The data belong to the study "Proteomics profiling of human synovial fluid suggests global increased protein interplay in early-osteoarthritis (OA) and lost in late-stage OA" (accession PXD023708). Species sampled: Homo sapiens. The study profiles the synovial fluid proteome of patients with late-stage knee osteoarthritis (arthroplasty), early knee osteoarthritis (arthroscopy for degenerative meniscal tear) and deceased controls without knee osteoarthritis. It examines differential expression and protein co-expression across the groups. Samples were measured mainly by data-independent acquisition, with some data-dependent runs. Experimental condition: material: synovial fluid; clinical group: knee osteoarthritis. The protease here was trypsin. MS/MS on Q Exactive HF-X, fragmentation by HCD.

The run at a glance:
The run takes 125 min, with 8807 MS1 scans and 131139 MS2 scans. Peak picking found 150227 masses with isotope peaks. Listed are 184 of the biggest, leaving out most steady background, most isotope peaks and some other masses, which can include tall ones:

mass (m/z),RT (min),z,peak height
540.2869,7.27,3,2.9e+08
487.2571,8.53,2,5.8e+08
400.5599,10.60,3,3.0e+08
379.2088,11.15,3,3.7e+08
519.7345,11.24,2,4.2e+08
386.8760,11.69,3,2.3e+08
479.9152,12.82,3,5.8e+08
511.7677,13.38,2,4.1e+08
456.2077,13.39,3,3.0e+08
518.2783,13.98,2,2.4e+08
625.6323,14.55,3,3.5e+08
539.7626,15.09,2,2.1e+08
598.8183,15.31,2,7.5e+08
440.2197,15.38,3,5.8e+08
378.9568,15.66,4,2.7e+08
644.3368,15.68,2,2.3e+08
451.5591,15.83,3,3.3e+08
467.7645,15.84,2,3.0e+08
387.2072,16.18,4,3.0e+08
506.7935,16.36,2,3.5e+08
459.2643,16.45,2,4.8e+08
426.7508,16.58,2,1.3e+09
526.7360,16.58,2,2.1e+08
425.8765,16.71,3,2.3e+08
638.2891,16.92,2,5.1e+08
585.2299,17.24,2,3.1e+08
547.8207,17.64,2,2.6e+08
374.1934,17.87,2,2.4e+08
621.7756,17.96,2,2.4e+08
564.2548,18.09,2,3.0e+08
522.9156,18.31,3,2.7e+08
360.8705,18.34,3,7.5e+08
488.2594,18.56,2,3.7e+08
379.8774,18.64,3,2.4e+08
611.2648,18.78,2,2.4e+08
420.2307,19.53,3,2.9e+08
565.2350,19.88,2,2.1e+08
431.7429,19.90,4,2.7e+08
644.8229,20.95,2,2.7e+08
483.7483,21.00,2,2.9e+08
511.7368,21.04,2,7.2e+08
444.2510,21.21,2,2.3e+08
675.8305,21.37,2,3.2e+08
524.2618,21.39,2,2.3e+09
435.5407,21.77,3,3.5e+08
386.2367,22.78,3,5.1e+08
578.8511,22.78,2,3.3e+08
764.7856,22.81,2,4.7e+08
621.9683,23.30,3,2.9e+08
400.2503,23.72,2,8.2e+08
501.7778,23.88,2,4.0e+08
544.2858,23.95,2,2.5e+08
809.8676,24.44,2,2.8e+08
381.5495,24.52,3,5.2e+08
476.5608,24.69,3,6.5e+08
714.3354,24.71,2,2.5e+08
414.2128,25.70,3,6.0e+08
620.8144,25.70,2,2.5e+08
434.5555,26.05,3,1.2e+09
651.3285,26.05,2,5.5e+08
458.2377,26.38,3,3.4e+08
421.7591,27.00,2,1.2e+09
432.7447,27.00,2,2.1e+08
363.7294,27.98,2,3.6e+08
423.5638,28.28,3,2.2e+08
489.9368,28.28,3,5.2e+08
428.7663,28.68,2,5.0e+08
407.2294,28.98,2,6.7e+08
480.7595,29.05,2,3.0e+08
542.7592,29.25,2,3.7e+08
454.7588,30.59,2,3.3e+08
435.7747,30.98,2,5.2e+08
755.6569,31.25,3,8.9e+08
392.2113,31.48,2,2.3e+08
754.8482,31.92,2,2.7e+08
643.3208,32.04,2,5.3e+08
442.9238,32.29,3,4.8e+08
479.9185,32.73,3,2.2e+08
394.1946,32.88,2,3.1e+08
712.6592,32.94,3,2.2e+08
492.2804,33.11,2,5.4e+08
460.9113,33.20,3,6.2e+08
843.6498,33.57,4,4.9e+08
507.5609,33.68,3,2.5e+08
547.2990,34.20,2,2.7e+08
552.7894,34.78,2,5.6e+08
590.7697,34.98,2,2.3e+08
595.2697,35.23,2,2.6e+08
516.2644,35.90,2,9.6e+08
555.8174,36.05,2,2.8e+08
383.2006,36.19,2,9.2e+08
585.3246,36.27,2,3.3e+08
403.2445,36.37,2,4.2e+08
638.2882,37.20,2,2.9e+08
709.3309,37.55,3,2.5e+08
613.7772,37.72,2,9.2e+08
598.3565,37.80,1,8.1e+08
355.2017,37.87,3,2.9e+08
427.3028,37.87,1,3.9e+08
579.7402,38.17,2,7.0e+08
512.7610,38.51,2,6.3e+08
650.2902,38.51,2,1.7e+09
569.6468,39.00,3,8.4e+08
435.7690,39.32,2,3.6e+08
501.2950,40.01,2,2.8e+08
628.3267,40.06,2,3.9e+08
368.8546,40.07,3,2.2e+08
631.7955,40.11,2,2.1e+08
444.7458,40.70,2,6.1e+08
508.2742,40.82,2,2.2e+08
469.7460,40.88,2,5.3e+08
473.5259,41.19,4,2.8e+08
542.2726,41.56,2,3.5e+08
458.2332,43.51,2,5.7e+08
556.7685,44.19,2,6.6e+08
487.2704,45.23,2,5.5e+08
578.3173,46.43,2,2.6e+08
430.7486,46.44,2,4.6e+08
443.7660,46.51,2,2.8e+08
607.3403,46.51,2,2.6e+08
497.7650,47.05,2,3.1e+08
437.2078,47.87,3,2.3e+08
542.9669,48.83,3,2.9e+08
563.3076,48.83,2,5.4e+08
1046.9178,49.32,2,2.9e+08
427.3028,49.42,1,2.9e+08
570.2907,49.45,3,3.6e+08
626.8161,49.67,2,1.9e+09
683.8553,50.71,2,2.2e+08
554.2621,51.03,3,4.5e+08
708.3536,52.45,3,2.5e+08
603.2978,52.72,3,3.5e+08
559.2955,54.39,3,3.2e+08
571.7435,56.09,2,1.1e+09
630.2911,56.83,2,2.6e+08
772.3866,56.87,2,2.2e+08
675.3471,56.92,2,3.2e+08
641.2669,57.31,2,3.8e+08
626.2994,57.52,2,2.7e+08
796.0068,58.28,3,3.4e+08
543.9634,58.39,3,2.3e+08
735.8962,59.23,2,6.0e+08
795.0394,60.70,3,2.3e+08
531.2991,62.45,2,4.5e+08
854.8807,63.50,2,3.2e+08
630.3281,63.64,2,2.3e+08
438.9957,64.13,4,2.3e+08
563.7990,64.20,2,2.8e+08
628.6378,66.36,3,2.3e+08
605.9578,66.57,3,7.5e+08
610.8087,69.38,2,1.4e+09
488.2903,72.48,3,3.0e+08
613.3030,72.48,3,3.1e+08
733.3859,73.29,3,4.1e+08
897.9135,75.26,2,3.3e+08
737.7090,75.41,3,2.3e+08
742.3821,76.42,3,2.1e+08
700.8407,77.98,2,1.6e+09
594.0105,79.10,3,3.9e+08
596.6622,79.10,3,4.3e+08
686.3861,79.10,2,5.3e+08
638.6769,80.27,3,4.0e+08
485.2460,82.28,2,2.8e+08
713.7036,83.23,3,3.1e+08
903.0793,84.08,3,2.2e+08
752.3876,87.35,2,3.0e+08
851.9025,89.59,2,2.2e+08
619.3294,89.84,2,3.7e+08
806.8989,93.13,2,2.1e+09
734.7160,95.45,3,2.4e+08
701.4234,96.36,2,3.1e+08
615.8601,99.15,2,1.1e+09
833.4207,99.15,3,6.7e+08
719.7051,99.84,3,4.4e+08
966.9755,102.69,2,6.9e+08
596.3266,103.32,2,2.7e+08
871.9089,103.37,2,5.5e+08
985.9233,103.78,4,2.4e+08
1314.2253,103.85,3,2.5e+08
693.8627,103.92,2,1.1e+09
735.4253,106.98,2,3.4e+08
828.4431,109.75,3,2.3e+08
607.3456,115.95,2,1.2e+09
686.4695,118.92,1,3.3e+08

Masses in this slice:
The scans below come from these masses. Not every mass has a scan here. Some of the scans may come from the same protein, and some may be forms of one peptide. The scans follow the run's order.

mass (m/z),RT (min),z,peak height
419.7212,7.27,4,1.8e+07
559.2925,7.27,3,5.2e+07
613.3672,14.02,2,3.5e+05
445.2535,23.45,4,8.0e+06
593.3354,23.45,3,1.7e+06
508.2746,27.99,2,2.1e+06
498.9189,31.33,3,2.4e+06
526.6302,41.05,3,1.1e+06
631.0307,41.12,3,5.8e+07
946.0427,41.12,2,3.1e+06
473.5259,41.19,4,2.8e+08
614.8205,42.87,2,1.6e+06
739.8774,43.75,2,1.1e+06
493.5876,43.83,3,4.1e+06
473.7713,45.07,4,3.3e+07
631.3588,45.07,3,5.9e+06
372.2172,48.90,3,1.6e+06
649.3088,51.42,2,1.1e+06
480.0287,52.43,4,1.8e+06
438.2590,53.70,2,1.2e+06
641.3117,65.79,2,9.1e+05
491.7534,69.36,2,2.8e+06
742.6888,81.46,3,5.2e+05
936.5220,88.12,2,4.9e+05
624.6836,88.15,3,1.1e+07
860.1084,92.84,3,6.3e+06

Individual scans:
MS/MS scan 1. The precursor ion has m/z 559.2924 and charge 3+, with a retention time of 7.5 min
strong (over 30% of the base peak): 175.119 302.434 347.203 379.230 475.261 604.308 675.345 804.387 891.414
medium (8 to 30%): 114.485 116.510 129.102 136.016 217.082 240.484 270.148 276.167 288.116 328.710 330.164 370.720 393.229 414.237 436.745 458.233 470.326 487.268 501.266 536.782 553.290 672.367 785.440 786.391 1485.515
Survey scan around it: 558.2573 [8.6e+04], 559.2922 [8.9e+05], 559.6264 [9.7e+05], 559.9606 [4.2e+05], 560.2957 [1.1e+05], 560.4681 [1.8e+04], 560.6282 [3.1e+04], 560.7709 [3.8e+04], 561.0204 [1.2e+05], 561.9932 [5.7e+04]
Possible peptides:
  TK[Carbamidomethyl]KQELSEAEQATR - long shot
  TKK[Carbamidomethyl]QELSEAEQATR - long shot
  [Carbamidomethyl]-TKKQELSEAEQATR - long shot
The fragments leave the site open.
From: Complement C3 (C3, P01024), if the peptide is right
Fragment ions for the first candidate: 175.12 = y1, 217.08 = internal SE, 270.15 = b2-NH3, 276.17 = y2, 288.12 = internal SEA, 330.16 = internal ELS, 347.20 = y3, 393.23 = b6^2, 436.75 = b7^2, 458.23 = y4-NH3, 475.26 = y4, 501.27 = b8^2, 536.78 = b9^2, 553.29 = precursor-H2O^3, 604.31 = y5, 672.37 = b5, 675.35 = y6, 804.39 = y7, 891.41 = y8

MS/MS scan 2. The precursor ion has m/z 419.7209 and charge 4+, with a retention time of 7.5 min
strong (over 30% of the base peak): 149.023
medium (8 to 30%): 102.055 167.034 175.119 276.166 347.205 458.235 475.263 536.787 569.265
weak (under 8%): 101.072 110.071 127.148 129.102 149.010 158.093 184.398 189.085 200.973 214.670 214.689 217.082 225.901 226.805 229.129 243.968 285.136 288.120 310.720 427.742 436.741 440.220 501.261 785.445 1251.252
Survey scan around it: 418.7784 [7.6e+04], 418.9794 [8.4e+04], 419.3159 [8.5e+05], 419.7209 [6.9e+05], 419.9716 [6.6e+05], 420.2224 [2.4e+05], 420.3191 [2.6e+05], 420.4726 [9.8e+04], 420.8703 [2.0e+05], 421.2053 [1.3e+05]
Possible peptides:
  TK[Carbamidomethyl]KQELSEAEQATR - long shot
  TKK[Carbamidomethyl]QELSEAEQATR - long shot
  [Carbamidomethyl]-TKKQELSEAEQATR - long shot
The fragments leave the site open.
From: Complement C3 (C3, P01024), if the peptide is right
Fragment ions for the first candidate: 101.07 = Q immonium, 102.06 = E immonium, 158.09 = y1-NH3, 175.12 = y1, 189.09 = internal SE-CO, 217.08 = internal SE, 229.13 = y4-H2O^2, 276.17 = y2, 288.12 = internal SEA, 347.21 = y3, 427.74 = b7-H2O^2, 436.74 = b7^2, 458.24 = y4-NH3, 475.26 = y4, 501.26 = b8^2, 536.79 = b9^2, 785.45 = b6

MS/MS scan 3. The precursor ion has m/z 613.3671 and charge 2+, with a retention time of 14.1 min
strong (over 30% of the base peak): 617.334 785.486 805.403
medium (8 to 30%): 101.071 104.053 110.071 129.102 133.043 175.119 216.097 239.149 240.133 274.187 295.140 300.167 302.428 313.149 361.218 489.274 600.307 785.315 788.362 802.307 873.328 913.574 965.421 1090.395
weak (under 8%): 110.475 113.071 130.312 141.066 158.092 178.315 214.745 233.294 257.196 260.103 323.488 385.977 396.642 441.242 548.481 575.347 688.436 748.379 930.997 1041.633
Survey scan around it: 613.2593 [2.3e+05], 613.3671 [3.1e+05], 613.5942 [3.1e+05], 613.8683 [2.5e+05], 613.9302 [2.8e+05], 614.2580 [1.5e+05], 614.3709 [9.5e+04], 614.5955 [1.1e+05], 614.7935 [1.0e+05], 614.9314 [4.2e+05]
Possible peptides:
  PSQKPLSITVR - near certain
From: Complement C3 (C3, P01024)
Fragment ions: 101.07 = Q immonium, 158.09 = y1-NH3, 175.12 = y1, 274.19 = y2, 295.14 = b3-H2O, 313.15 = b3, 441.24 = b4, 575.35 = y5, 688.44 = y6, 785.49 = y7, 913.57 = y8, 1041.63 = y9

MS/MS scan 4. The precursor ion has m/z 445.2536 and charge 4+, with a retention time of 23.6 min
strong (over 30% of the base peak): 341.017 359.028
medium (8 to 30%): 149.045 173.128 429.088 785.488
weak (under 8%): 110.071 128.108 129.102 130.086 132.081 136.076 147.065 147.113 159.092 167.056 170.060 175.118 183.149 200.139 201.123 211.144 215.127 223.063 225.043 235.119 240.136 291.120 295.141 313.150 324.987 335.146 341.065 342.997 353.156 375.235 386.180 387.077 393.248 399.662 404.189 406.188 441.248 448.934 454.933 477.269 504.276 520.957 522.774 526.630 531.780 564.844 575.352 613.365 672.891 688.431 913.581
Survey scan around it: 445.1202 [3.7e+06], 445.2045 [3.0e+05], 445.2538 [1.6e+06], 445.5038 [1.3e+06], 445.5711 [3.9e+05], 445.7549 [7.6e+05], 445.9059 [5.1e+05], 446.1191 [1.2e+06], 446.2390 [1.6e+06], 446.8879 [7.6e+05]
Relative to scan 3, this peptide measures about 552.27 Da heavier. Shared peaks include that scan's y1, y5, y6, y7 and y8.
Possible peptides:
  SINTHPSQKPLSITVR - near certain
From: Complement C3 (C3, P01024)
Fragment ions: 110.07 = H immonium, 173.13 = a2, 175.12 = y1, 201.12 = b2, 295.14 = internal PSQ-H2O, 313.15 = internal PSQ, 335.15 = internal NTH-H2O, 353.16 = internal NTH, 375.24 = y3, 393.25 = y7^2, 441.25 = internal PSQK, 454.93 = y12^3, 526.63 = y14^3, 564.84 = y10^2, 575.35 = y5, 613.37 = y11^2, 672.89 = y12-H2O^2, 688.43 = y6, 785.49 = y7, 913.58 = y8

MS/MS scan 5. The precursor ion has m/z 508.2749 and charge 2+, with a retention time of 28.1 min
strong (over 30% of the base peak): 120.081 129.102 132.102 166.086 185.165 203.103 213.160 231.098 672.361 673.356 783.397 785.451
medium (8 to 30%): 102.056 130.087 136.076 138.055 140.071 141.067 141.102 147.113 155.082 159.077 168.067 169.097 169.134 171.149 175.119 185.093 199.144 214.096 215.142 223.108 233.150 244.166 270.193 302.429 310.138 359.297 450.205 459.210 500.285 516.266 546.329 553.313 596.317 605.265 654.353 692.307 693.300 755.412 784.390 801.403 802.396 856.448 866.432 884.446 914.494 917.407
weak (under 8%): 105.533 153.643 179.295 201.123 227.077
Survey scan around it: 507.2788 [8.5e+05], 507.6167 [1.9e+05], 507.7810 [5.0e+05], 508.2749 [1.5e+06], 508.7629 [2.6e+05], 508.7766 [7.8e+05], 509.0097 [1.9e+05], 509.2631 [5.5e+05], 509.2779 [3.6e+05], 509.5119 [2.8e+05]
Possible peptides:
  TELRPGETL - near certain
From: Complement C3 (C3, P01024)
Fragment ions: 102.06 = E immonium, 132.10 = y1, 203.10 = a2, 215.14 = y2-H2O, 231.10 = b2, 233.15 = y2, 500.29 = b4, 516.27 = y5, 654.35 = b6, 672.36 = y6, 783.40 = b7, 785.45 = y7, 856.45 = a8, 866.43 = b8-H2O, 884.45 = b8, 914.49 = y8

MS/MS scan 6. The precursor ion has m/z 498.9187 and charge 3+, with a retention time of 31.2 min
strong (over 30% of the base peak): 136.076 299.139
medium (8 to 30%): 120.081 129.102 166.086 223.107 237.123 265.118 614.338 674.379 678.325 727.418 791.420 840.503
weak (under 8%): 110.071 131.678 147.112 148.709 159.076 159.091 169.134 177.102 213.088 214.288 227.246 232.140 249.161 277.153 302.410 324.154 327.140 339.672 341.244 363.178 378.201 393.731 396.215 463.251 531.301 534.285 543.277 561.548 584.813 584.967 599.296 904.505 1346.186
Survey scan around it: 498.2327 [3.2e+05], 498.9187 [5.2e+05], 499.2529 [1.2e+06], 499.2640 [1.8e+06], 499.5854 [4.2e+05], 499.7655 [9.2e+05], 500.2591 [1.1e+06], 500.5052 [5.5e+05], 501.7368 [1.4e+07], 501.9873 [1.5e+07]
Possible peptides:
  YYTYLIM[Oxidation]NK[Carbamidomethyl]GR - likely
From: Complement C3 (C3, P01024), if the peptide is right
Fragment ions: 136.08 = Y immonium, 232.14 = y2, 237.12 = internal YT-CO, 249.16 = internal YL-CO, 265.12 = internal YT, 277.15 = internal YL, 299.14 = a2, 339.67 = y5^2, 378.20 = internal TYL, 396.22 = y6^2, 531.30 = y4, 534.29 = y8^2, 584.81 = y9^2, 614.34 = y5-CH4SO, 727.42 = y6-CH4SO, 791.42 = y6, 840.50 = y7-CH4SO, 904.51 = y7

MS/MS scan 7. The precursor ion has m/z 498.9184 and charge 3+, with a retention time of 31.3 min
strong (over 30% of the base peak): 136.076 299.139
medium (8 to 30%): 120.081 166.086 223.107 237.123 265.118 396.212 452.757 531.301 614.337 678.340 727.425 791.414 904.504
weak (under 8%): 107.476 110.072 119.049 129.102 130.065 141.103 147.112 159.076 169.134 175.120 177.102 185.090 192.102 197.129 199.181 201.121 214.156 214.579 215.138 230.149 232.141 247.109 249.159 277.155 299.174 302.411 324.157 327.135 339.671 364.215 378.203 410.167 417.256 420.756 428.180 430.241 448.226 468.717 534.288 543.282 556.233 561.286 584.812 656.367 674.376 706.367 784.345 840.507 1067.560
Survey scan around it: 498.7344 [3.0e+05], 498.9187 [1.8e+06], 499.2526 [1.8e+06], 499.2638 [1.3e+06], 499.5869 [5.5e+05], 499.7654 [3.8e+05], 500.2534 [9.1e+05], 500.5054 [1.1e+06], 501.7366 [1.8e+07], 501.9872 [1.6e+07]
Possible peptides:
  YYTYLIM[Oxidation]NK[Carbamidomethyl]GR - very likely
From: Complement C3 (C3, P01024)
Fragment ions: 136.08 = Y immonium, 175.12 = y1, 232.14 = y2, 237.12 = internal YT-CO, 247.11 = internal YT-H2O, 249.16 = internal YL-CO, 265.12 = internal YT, 277.16 = internal YL, 299.14 = a2, 327.14 = b2, 339.67 = y5^2, 364.22 = y6-CH4SO^2, 378.20 = internal TYL, 396.21 = y6^2, 410.17 = b3-H2O, 417.26 = y3, 420.76 = y7-CH4SO^2, 428.18 = b3, 452.76 = y7^2, 531.30 = y4, 534.29 = y8^2, 584.81 = y9^2, 614.34 = y5-CH4SO, 678.34 = y5, 727.43 = y6-CH4SO, 791.41 = y6, 840.51 = y7-CH4SO, 904.50 = y7, 1067.56 = y8

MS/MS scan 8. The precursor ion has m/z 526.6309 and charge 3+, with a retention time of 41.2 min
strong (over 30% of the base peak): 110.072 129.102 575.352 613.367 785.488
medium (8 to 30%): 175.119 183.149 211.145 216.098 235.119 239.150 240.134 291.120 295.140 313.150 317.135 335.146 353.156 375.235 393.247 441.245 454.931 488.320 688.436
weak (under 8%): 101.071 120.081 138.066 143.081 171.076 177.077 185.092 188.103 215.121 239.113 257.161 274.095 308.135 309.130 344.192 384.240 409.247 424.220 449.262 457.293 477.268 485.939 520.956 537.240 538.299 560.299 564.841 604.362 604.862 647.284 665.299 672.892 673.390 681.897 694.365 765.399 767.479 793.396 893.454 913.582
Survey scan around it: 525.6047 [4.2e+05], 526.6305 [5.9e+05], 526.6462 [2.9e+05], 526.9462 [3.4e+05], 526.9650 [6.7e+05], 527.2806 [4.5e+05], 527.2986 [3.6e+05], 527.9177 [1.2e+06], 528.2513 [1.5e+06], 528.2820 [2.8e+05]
Compared with scan 4, this peptide measures about 200.11 Da lighter. The peaks in common include scan 4's y5, y6, y7, y7^2, y8, y10^2, y11^2 and y12^3.
Possible peptides:
  NTHPSQKPLSITVR - near certain
From: Complement C3 (C3, P01024)
Fragment ions: 101.07 = Q immonium, 110.07 = H immonium, 175.12 = y1, 183.15 = internal PL-CO, 185.09 = internal PS, 188.10 = a2, 211.15 = internal PL, 216.10 = b2, 235.12 = internal HP, 239.11 = internal TH, 257.16 = y2-NH3, 295.14 = internal PSQ-H2O, 313.15 = internal PSQ, 335.15 = b3-H2O, 344.19 = internal SQK, 353.16 = b3, 375.24 = y3, 384.24 = y7-H2O^2, 393.25 = y7^2, 409.25 = y11^3, 441.25 = internal PSQK, 454.93 = y12^3, 457.29 = y8^2, 488.32 = y4, 520.96 = precursor-NH3^3, 537.24 = b5, 538.30 = internal PSQKP, 564.84 = y10^2, 575.35 = y5, 604.36 = y11-H2O^2, 604.86 = y11-H2O^2 M+1, 613.37 = y11^2, 647.28 = b6-H2O, 665.30 = b6, 672.89 = y12-H2O^2, 673.39 = y12-NH3^2, 681.90 = y12^2, 688.44 = y6, 765.40 = a7, 767.48 = y7-H2O, 785.49 = y7, 793.40 = b7, 913.58 = y8

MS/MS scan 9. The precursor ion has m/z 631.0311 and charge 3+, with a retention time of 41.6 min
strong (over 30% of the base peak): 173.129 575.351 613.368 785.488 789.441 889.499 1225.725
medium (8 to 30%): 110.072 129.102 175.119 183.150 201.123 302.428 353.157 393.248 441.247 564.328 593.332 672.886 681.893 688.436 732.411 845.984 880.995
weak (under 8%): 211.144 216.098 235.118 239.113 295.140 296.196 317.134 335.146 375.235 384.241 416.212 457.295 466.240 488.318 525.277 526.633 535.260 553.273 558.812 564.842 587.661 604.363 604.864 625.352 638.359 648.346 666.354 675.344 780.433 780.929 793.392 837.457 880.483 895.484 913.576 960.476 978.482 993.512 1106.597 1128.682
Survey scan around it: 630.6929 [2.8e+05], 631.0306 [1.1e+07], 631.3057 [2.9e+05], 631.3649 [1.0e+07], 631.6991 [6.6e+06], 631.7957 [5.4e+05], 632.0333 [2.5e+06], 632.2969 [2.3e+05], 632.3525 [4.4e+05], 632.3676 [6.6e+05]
Against scan 4, this peptide measures about 113.09 Da heavier. Recurring here: scan 4's y5, y6, y7, y7^2, y8, y10^2, y11^2 and y14^3.
Possible peptides:
  LSINTHPSQKPLSITVR - near certain
From: Complement C3 (C3, P01024)
Fragment ions: 110.07 = H immonium, 173.13 = a2, 175.12 = y1, 183.15 = internal PL-CO, 201.12 = b2, 211.14 = internal PL, 216.10 = internal NT, 235.12 = internal HP, 239.11 = internal TH, 296.20 = b3-H2O, 335.15 = internal NTH-H2O, 353.16 = internal NTH, 375.24 = y3, 384.24 = y7-H2O^2, 393.25 = y7^2, 416.21 = internal SINT, 441.25 = internal PSQK, 457.30 = y8^2, 466.24 = internal INTH, 488.32 = y4, 526.63 = y14^3, 564.33 = y15^3, 564.84 = y10^2, 575.35 = y5, 593.33 = y16^3, 604.36 = y11-H2O^2, 604.86 = y11-H2O^2 M+1, 613.37 = y11^2, 625.35 = precursor-NH3^3, 638.36 = a6, 648.35 = b6-H2O, 666.35 = b6, 672.89 = y12-H2O^2, 681.89 = y12^2, 688.44 = y6, 780.43 = y14-H2O^2, 780.93 = y14-NH3^2, 785.49 = y7, 789.44 = y14^2, 845.98 = y15^2, 881.00 = y16-NH3^2, 889.50 = y16^2, 913.58 = y8, 1106.60 = b10, 1128.68 = y10, 1225.73 = y11

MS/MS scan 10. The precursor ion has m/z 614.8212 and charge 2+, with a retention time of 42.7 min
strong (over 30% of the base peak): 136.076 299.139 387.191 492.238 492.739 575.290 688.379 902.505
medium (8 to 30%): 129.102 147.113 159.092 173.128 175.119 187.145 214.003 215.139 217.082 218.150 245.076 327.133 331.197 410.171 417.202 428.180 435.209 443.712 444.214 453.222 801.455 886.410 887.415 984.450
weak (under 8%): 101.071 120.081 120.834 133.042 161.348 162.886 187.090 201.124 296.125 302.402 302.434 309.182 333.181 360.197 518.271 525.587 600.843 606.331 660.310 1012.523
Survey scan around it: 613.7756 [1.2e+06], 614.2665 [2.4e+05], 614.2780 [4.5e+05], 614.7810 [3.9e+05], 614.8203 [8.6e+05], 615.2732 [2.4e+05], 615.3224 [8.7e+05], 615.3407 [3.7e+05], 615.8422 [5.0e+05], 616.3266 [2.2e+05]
Possible peptides:
  YYTLIGASGQR - near certain
From: Complement C3 (C3, P01024)
Fragment ions: 101.07 = Q immonium, 136.08 = Y immonium, 175.12 = y1, 299.14 = a2, 327.13 = b2, 360.20 = y3, 410.17 = b3-H2O, 428.18 = b3, 518.27 = y5, 575.29 = y6, 688.38 = y7, 801.46 = y8, 902.51 = y9

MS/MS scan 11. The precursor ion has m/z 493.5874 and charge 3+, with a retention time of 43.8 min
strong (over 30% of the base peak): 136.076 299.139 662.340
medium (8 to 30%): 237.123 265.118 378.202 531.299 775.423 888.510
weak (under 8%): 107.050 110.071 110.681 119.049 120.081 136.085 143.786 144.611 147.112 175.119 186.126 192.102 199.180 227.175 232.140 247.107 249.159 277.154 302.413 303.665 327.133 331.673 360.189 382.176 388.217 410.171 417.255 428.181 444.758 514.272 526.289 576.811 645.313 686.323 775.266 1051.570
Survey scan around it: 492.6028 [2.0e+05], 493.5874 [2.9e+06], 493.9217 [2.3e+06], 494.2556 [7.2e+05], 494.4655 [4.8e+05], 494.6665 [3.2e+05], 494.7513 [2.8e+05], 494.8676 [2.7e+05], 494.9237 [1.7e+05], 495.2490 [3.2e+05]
Relative to scan 7, this peptide measures about 15.99 Da lighter. Recurring here: scan 7's b2, b3, y1, y2, y3 and y4. Moved by the same mass, divided by the ion's charge: scan 7's y5 to 662.34, y5^2 to 331.67, y6 to 775.42, y6^2 to 388.22, y7 to 888.51.
Possible peptides:
  YYTYLIMNK[Carbamidomethyl]GR - very likely
From: Complement C3 (C3, P01024)
Fragment ions: 136.08 = Y immonium, 175.12 = y1, 199.18 = internal LI-CO, 227.18 = internal LI, 232.14 = y2, 237.12 = internal YT-CO, 247.11 = internal YT-H2O, 249.16 = internal YL-CO, 265.12 = internal YT, 277.15 = internal YL, 299.14 = a2, 327.13 = b2, 331.67 = y5^2, 360.19 = internal TYL-H2O, 378.20 = internal TYL, 388.22 = y6^2, 410.17 = b3-H2O, 417.26 = y3, 428.18 = b3, 444.76 = y7^2, 514.27 = y4-NH3, 526.29 = y8^2, 531.30 = y4, 576.81 = y9^2, 645.31 = y5-NH3, 662.34 = y5, 686.32 = b5-H2O, 775.42 = y6, 888.51 = y7, 1051.57 = y8

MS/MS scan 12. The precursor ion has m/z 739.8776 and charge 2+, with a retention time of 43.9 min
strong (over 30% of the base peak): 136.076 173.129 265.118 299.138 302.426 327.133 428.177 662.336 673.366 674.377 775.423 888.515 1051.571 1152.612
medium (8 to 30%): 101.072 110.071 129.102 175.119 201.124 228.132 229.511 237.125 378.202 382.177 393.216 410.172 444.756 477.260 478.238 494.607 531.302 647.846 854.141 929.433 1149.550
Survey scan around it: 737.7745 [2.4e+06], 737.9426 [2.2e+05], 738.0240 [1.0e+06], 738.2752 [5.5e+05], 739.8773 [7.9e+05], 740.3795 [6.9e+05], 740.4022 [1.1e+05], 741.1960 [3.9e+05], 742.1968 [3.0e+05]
Same neutral mass as scan 11, in a different charge state and at about the same time. Shared peaks include scan 11's b3, y1, y4, y5, y6, y7, y7^2 and y8.
Possible peptides:
  YYTYLIMNK[Carbamidomethyl]GR - likely
From: Complement C3 (C3, P01024), if the peptide is right
Fragment ions: 136.08 = Y immonium, 175.12 = y1, 237.13 = internal YT-CO, 265.12 = internal YT, 299.14 = a2, 327.13 = b2, 378.20 = internal TYL, 410.17 = b3-H2O, 428.18 = b3, 444.76 = y7^2, 531.30 = y4, 662.34 = y5, 775.42 = y6, 888.52 = y7, 1051.57 = y8, 1152.61 = y9

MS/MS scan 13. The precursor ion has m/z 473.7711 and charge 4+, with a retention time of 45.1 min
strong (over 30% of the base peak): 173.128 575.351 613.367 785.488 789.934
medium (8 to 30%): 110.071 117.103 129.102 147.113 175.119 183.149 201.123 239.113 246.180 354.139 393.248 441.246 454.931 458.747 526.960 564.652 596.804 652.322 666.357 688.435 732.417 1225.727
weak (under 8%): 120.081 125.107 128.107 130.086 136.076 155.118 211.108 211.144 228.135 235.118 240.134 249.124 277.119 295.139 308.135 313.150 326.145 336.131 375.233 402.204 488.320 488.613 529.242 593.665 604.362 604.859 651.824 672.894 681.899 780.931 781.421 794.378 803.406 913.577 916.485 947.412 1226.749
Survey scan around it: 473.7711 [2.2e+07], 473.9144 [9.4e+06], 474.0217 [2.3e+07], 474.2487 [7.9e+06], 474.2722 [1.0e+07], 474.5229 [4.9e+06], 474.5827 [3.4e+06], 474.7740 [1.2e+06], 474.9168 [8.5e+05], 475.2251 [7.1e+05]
Against scan 9, this peptide measures about 0.98 Da heavier. Recurring here: that scan's y5, y6, y7, y7^2, y8, y11, y11^2 and y12^2. Moved by the same mass, divided by the ion's charge: that scan's y14^2 to 789.93, y14^3 to 526.96, y15^3 to 564.65, y16^3 to 593.67.
Possible peptides:
  LSIN[Deamidated]THPSQKPLSITVR - near certain
From: Complement C3 (C3, P01024)
Fragment ions: 110.07 = H immonium, 173.13 = a2, 175.12 = y1, 183.15 = internal PL-CO, 201.12 = b2, 211.14 = internal PL, 235.12 = internal HP, 239.11 = internal TH, 295.14 = internal PSQ-H2O, 313.15 = internal PSQ, 336.13 = internal N[Deamidated]TH-H2O, 354.14 = internal N[Deamidated]TH, 375.23 = y3, 393.25 = y7^2, 441.25 = internal PSQK, 454.93 = y12^3, 488.32 = y4, 488.61 = y13^3, 526.96 = y14^3, 564.65 = y15^3, 575.35 = y5, 593.67 = y16^3, 604.36 = y11-H2O^2, 604.86 = y11-NH3^2, 613.37 = y11^2, 672.89 = y12-H2O^2, 681.90 = y12^2, 688.44 = y6, 732.42 = y13^2, 780.93 = y14-H2O^2, 781.42 = y14-NH3^2, 785.49 = y7, 789.93 = y14^2, 913.58 = y8, 1225.73 = y11

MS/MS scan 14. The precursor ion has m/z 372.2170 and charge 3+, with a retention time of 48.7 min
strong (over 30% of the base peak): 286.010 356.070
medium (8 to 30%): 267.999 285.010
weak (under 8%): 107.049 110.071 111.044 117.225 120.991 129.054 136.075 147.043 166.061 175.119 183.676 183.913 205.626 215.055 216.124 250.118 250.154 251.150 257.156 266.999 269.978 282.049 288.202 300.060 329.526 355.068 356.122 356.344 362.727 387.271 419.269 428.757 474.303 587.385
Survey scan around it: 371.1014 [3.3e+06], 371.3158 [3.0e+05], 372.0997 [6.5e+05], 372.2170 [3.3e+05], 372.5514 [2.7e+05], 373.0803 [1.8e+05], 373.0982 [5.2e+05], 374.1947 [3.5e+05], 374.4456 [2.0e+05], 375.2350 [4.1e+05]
Possible peptides:
  NYLHLSVLR - very likely
From: Complement C3 (C3, P01024)
Fragment ions: 110.07 = H immonium, 136.08 = Y immonium, 175.12 = y1, 250.12 = a2, 288.20 = y2, 362.73 = y6^2, 387.27 = y3, 419.27 = y7^2, 474.30 = y4, 587.39 = y5

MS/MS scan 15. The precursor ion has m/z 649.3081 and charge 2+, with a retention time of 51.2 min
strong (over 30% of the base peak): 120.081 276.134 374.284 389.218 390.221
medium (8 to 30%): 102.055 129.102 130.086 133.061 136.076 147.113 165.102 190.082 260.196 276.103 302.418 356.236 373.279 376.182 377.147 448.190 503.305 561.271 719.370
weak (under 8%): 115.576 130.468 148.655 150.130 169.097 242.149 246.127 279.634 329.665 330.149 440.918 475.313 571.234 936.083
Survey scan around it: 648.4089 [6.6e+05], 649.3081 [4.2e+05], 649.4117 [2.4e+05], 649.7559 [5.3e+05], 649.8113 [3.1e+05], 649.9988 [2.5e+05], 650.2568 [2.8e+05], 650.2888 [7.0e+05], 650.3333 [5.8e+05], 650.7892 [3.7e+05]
Possible peptides:
  TM[Oxidation]QALPYSTVGN - likely
From: Complement C3 (C3, P01024), if the peptide is right
Fragment ions: 133.06 = y1, 136.08 = Y immonium, 190.08 = y2, 377.15 = b3, 448.19 = b4, 561.27 = b5

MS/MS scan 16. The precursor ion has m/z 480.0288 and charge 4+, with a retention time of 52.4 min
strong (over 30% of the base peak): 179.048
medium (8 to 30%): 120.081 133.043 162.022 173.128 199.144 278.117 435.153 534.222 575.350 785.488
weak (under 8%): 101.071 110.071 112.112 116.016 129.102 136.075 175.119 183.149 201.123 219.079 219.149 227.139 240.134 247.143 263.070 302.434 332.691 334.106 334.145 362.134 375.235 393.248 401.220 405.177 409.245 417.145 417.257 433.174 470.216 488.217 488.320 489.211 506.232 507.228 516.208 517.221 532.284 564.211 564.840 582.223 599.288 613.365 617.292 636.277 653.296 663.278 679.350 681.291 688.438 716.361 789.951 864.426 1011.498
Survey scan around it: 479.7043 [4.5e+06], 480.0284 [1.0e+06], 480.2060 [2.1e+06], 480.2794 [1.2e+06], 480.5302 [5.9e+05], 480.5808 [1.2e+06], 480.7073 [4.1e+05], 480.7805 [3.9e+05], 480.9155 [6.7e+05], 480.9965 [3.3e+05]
Against scan 9, this peptide measures about 26.01 Da heavier. The peaks in common include scan 9's y3, y4, y5, y6, y7, y7^2, y10^2 and y11^2. Shifted by that mass: scan 9's b2 to 227.14.
Possible peptides:
  [Delta:H(2)C(2)]-LSINTHPSQKPLSITVR - likely
From: Complement C3 (C3, P01024), if the peptide is right
Fragment ions: 101.07 = Q immonium, 110.07 = H immonium, 112.11 = a1, 175.12 = y1, 199.14 = a2, 227.14 = b2, 375.24 = y3, 393.25 = y7^2, 409.25 = y11^3, 488.32 = y4, 564.84 = y10^2, 575.35 = y5, 613.37 = y11^2, 688.44 = y6, 785.49 = y7

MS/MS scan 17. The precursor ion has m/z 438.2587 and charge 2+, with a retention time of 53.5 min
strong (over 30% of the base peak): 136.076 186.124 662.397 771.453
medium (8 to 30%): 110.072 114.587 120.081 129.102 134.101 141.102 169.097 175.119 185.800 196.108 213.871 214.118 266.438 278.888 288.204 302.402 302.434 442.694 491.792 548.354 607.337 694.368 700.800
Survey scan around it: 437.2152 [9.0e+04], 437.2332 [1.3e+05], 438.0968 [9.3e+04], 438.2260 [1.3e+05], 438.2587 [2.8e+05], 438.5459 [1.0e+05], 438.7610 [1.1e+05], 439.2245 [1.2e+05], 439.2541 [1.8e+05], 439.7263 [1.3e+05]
Possible peptides:
  NVNFLLR - very likely
From: Complement C3 (C3, P01024)
Fragment ions: 120.08 = F immonium, 175.12 = y1, 186.12 = a2, 196.11 = b2-H2O, 214.12 = b2, 288.20 = y2, 548.35 = y4, 662.40 = y5

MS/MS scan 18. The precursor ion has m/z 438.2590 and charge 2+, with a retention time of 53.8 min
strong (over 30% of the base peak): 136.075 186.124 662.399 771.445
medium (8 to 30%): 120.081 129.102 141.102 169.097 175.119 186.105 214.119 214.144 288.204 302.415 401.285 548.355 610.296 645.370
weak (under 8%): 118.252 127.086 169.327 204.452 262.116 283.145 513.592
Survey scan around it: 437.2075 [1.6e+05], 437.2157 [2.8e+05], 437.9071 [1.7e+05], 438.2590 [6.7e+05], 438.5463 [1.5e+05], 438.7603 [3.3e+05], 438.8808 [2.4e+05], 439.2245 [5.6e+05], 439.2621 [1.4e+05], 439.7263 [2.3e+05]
Same precursor as scan 17 and at about the same time. Shared peaks include scan 17's b2, y1, y2, y4 and y5.
Possible peptides:
  NVNFLLR - near certain
From: Complement C3 (C3, P01024)
Fragment ions: 120.08 = F immonium, 175.12 = y1, 186.12 = a2, 214.12 = b2, 262.12 = internal NF, 288.20 = y2, 401.29 = y3, 548.36 = y4, 645.37 = y5-NH3, 662.40 = y5

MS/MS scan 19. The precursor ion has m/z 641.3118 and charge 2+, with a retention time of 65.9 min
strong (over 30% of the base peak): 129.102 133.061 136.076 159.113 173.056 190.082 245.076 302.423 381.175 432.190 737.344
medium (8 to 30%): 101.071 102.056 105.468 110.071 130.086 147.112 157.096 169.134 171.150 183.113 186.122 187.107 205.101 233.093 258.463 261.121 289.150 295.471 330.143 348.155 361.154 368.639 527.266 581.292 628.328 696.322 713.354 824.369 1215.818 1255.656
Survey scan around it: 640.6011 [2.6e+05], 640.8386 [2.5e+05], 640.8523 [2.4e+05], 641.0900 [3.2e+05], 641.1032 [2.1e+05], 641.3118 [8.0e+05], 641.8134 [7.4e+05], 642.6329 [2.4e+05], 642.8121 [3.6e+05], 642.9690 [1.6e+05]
Possible peptides:
  TMQALPYSTVGN - near certain
From: Complement C3 (C3, P01024)
Fragment ions: 101.07 = Q immonium, 133.06 = y1, 136.08 = Y immonium, 173.06 = y2-NH3, 190.08 = y2, 205.10 = a2, 233.09 = b2, 289.15 = y3, 330.14 = internal PYS-H2O, 348.16 = internal PYS, 361.15 = b3, 432.19 = b4, 527.27 = b5-H2O, 737.34 = y7

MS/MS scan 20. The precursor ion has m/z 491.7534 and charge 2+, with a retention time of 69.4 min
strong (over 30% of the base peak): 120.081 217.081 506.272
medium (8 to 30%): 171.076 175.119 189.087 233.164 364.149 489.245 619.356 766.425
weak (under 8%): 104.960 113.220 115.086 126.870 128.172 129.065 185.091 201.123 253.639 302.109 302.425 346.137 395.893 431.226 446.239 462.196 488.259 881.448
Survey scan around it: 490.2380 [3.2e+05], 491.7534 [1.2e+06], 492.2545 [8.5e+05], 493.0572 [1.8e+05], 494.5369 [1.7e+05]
Possible peptides:
  TDFIPSFR - near certain
From: Complement C3 (C3, P01024)
Fragment ions: 120.08 = F immonium, 175.12 = y1, 185.09 = internal PS, 189.09 = a2, 217.08 = b2, 253.64 = y4^2, 346.14 = b3-H2O, 364.15 = b3, 488.26 = y4-H2O, 489.25 = y4-NH3, 506.27 = y4, 619.36 = y5, 766.43 = y6, 881.45 = y7

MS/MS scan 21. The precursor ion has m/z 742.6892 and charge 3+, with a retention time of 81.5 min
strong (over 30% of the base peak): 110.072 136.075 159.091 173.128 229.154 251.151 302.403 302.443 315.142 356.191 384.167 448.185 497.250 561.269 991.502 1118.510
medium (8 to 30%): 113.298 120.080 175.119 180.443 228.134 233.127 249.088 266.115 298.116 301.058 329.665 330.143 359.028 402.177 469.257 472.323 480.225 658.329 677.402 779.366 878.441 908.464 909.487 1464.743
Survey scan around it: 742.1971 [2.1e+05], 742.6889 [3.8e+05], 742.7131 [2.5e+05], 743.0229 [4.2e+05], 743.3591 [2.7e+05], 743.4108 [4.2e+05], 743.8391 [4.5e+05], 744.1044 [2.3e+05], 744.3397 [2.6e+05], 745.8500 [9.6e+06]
Possible peptides:
  TM[Oxidation]QALPYSTVGNSNNYLHLS - very likely
From: Complement C3 (C3, P01024)
Fragment ions: 110.07 = H immonium, 136.08 = Y immonium, 249.09 = b2, 356.19 = y3, 448.19 = b4, 561.27 = b5, 658.33 = b6, 1118.51 = y10

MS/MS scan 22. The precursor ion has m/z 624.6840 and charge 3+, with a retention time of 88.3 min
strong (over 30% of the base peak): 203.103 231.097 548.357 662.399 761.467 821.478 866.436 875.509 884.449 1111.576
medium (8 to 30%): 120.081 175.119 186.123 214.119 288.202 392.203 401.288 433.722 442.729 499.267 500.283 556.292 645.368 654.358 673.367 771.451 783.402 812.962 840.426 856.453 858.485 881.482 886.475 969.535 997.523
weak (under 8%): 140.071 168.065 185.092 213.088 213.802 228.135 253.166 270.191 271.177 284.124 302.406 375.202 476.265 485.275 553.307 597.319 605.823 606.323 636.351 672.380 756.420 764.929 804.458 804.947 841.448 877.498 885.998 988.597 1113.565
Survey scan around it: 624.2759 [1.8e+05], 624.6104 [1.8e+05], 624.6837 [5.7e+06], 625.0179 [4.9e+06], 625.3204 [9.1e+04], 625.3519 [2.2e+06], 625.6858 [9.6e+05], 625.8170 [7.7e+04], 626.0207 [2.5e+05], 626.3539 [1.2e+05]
Relative to scan 5, this peptide measures about 856.49 Da heavier. Recurring here: scan 5's b2, b4, b6, b7 and b8. Moved by the same mass: that scan's y1 to 988.60 (y8 here).
Possible peptides:
  TELRPGETLNVNFLLR - near certain
From: Complement C3 (C3, P01024)
Fragment ions: 120.08 = F immonium, 175.12 = y1, 186.12 = internal NV-CO, 203.10 = a2, 213.09 = b2-H2O, 214.12 = internal NV, 228.14 = internal LN, 231.10 = b2, 270.19 = y2-H2O, 271.18 = y2-NH3, 284.12 = internal PGE, 288.20 = y2, 375.20 = internal NFL, 392.20 = b7^2, 401.29 = y3, 433.72 = b8-H2O^2, 442.73 = b8^2, 499.27 = b9^2, 500.28 = b4, 548.36 = y4, 556.29 = b10^2, 597.32 = b11-NH3^2, 605.82 = b11^2, 606.32 = b11^2 M+1, 636.35 = b6-H2O, 645.37 = y5-NH3, 654.36 = b6, 662.40 = y5, 756.42 = y13-NH3^2, 761.47 = y6, 764.93 = y13^2, 783.40 = b7, 812.96 = y14-NH3^2, 821.48 = y14^2, 856.45 = a8, 858.49 = y7-NH3, 866.44 = b8-H2O, 875.51 = y7, 884.45 = b8, 886.00 = y15^2, 969.54 = a9, 988.60 = y8, 997.52 = b9, 1111.58 = b10

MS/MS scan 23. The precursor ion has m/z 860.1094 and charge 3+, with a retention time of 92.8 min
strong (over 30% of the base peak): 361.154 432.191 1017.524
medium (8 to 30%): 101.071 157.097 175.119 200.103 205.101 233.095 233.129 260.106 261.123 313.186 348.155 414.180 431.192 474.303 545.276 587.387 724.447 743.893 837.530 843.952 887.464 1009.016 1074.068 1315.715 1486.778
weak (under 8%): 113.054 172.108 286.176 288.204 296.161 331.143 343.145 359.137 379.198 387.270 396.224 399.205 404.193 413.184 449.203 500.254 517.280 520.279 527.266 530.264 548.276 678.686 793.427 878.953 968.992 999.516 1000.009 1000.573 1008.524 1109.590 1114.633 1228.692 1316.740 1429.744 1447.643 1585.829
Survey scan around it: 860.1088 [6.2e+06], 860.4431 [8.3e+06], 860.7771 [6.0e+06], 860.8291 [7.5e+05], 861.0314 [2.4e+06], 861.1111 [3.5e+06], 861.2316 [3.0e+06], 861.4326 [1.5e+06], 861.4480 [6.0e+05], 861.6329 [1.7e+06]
Relative to scan 19, the neutral mass is about 1296.70 Da heavier. The peaks in common include scan 19's b2, b3 and b4. Moved by the same mass: that scan's y1 to 1429.74 (y12 here), y2 to 1486.78 (y13 here), y3 to 1585.83 (y14 here).
Possible peptides:
  TMQALPYSTVGNSNNYLHLSVLR - near certain
From: Complement C3 (C3, P01024)
Fragment ions: 101.07 = Q immonium, 157.10 = internal VG, 172.11 = internal QA-CO, 175.12 = y1, 200.10 = internal QA, 205.10 = a2, 233.10 = b2, 233.13 = internal PY-CO, 260.11 = internal MQ, 261.12 = internal PY, 288.20 = y2, 313.19 = internal QAL, 331.14 = internal MQA, 343.15 = b3-H2O, 348.16 = internal PYS, 361.15 = b3, 387.27 = y3, 404.19 = a4, 414.18 = b4-H2O, 432.19 = b4, 449.20 = internal PYST, 474.30 = y4, 517.28 = a5, 527.27 = b5-H2O, 545.28 = b5, 587.39 = y5, 724.45 = y6, 743.89 = y13^2, 793.43 = y14^2, 837.53 = y7, 843.95 = y15^2, 878.95 = y16-NH3^2, 887.46 = y16^2, 968.99 = y17^2, 1008.52 = y18-H2O^2, 1009.02 = y18-NH3^2, 1017.52 = y18^2, 1074.07 = y19^2, 1109.59 = y20^2, 1114.63 = y9, 1228.69 = y10, 1315.72 = y11, 1429.74 = y12, 1447.64 = b14-NH3, 1486.78 = y13, 1585.83 = y14

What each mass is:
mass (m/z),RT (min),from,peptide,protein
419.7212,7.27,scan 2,TK[Carbamidomethyl]KQELSEAEQATR (only a guess),"C3, if the peptide is right"
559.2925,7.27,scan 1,TK[Carbamidomethyl]KQELSEAEQATR (only a guess),"C3, if the peptide is right"
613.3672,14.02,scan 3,PSQKPLSITVR,C3
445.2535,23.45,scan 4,SINTHPSQKPLSITVR,C3
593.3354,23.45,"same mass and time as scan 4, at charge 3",SINTHPSQKPLSITVR,C3
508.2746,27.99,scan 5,TELRPGETL,C3
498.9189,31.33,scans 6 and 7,YYTYLIM[Oxidation]NK[Carbamidomethyl]GR,C3
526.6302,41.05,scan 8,NTHPSQKPLSITVR,C3
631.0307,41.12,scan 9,LSINTHPSQKPLSITVR,C3
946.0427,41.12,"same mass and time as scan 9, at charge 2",LSINTHPSQKPLSITVR,C3
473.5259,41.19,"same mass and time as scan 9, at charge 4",LSINTHPSQKPLSITVR,C3
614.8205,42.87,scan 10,YYTLIGASGQR,C3
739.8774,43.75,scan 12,YYTYLIMNK[Carbamidomethyl]GR (uncertain),"C3, if the peptide is right"
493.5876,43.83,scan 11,YYTYLIMNK[Carbamidomethyl]GR,C3
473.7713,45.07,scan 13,LSIN[Deamidated]THPSQKPLSITVR,C3
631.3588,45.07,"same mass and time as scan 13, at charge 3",LSIN[Deamidated]THPSQKPLSITVR,C3
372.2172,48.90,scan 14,NYLHLSVLR,C3
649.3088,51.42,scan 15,TM[Oxidation]QALPYSTVGN (uncertain),"C3, if the peptide is right"
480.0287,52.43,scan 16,[Delta:H(2)C(2)]-LSINTHPSQKPLSITVR (uncertain),"C3, if the peptide is right"
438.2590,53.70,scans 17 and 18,NVNFLLR,C3
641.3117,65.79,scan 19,TMQALPYSTVGN,C3
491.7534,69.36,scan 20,TDFIPSFR,C3
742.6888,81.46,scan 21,TM[Oxidation]QALPYSTVGNSNNYLHLS,C3
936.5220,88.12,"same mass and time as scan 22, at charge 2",TELRPGETLNVNFLLR,C3
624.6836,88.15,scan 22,TELRPGETLNVNFLLR,C3
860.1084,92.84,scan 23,TMQALPYSTVGNSNNYLHLSVLR,C3

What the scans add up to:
- Scans 3, 4, 5, 7, 8, 9, 10, 11, 13, 14, 17, 18, 19, 20, 21, 22 and 23: 14 peptides of Complement C3 (C3, P01024). These scans cover residues 409-425, 440-478, 489-499, 523-530 and 534-544 of its 1663 residues. Scans 1, 2, 6, 12, 15 and 16 may belong here too.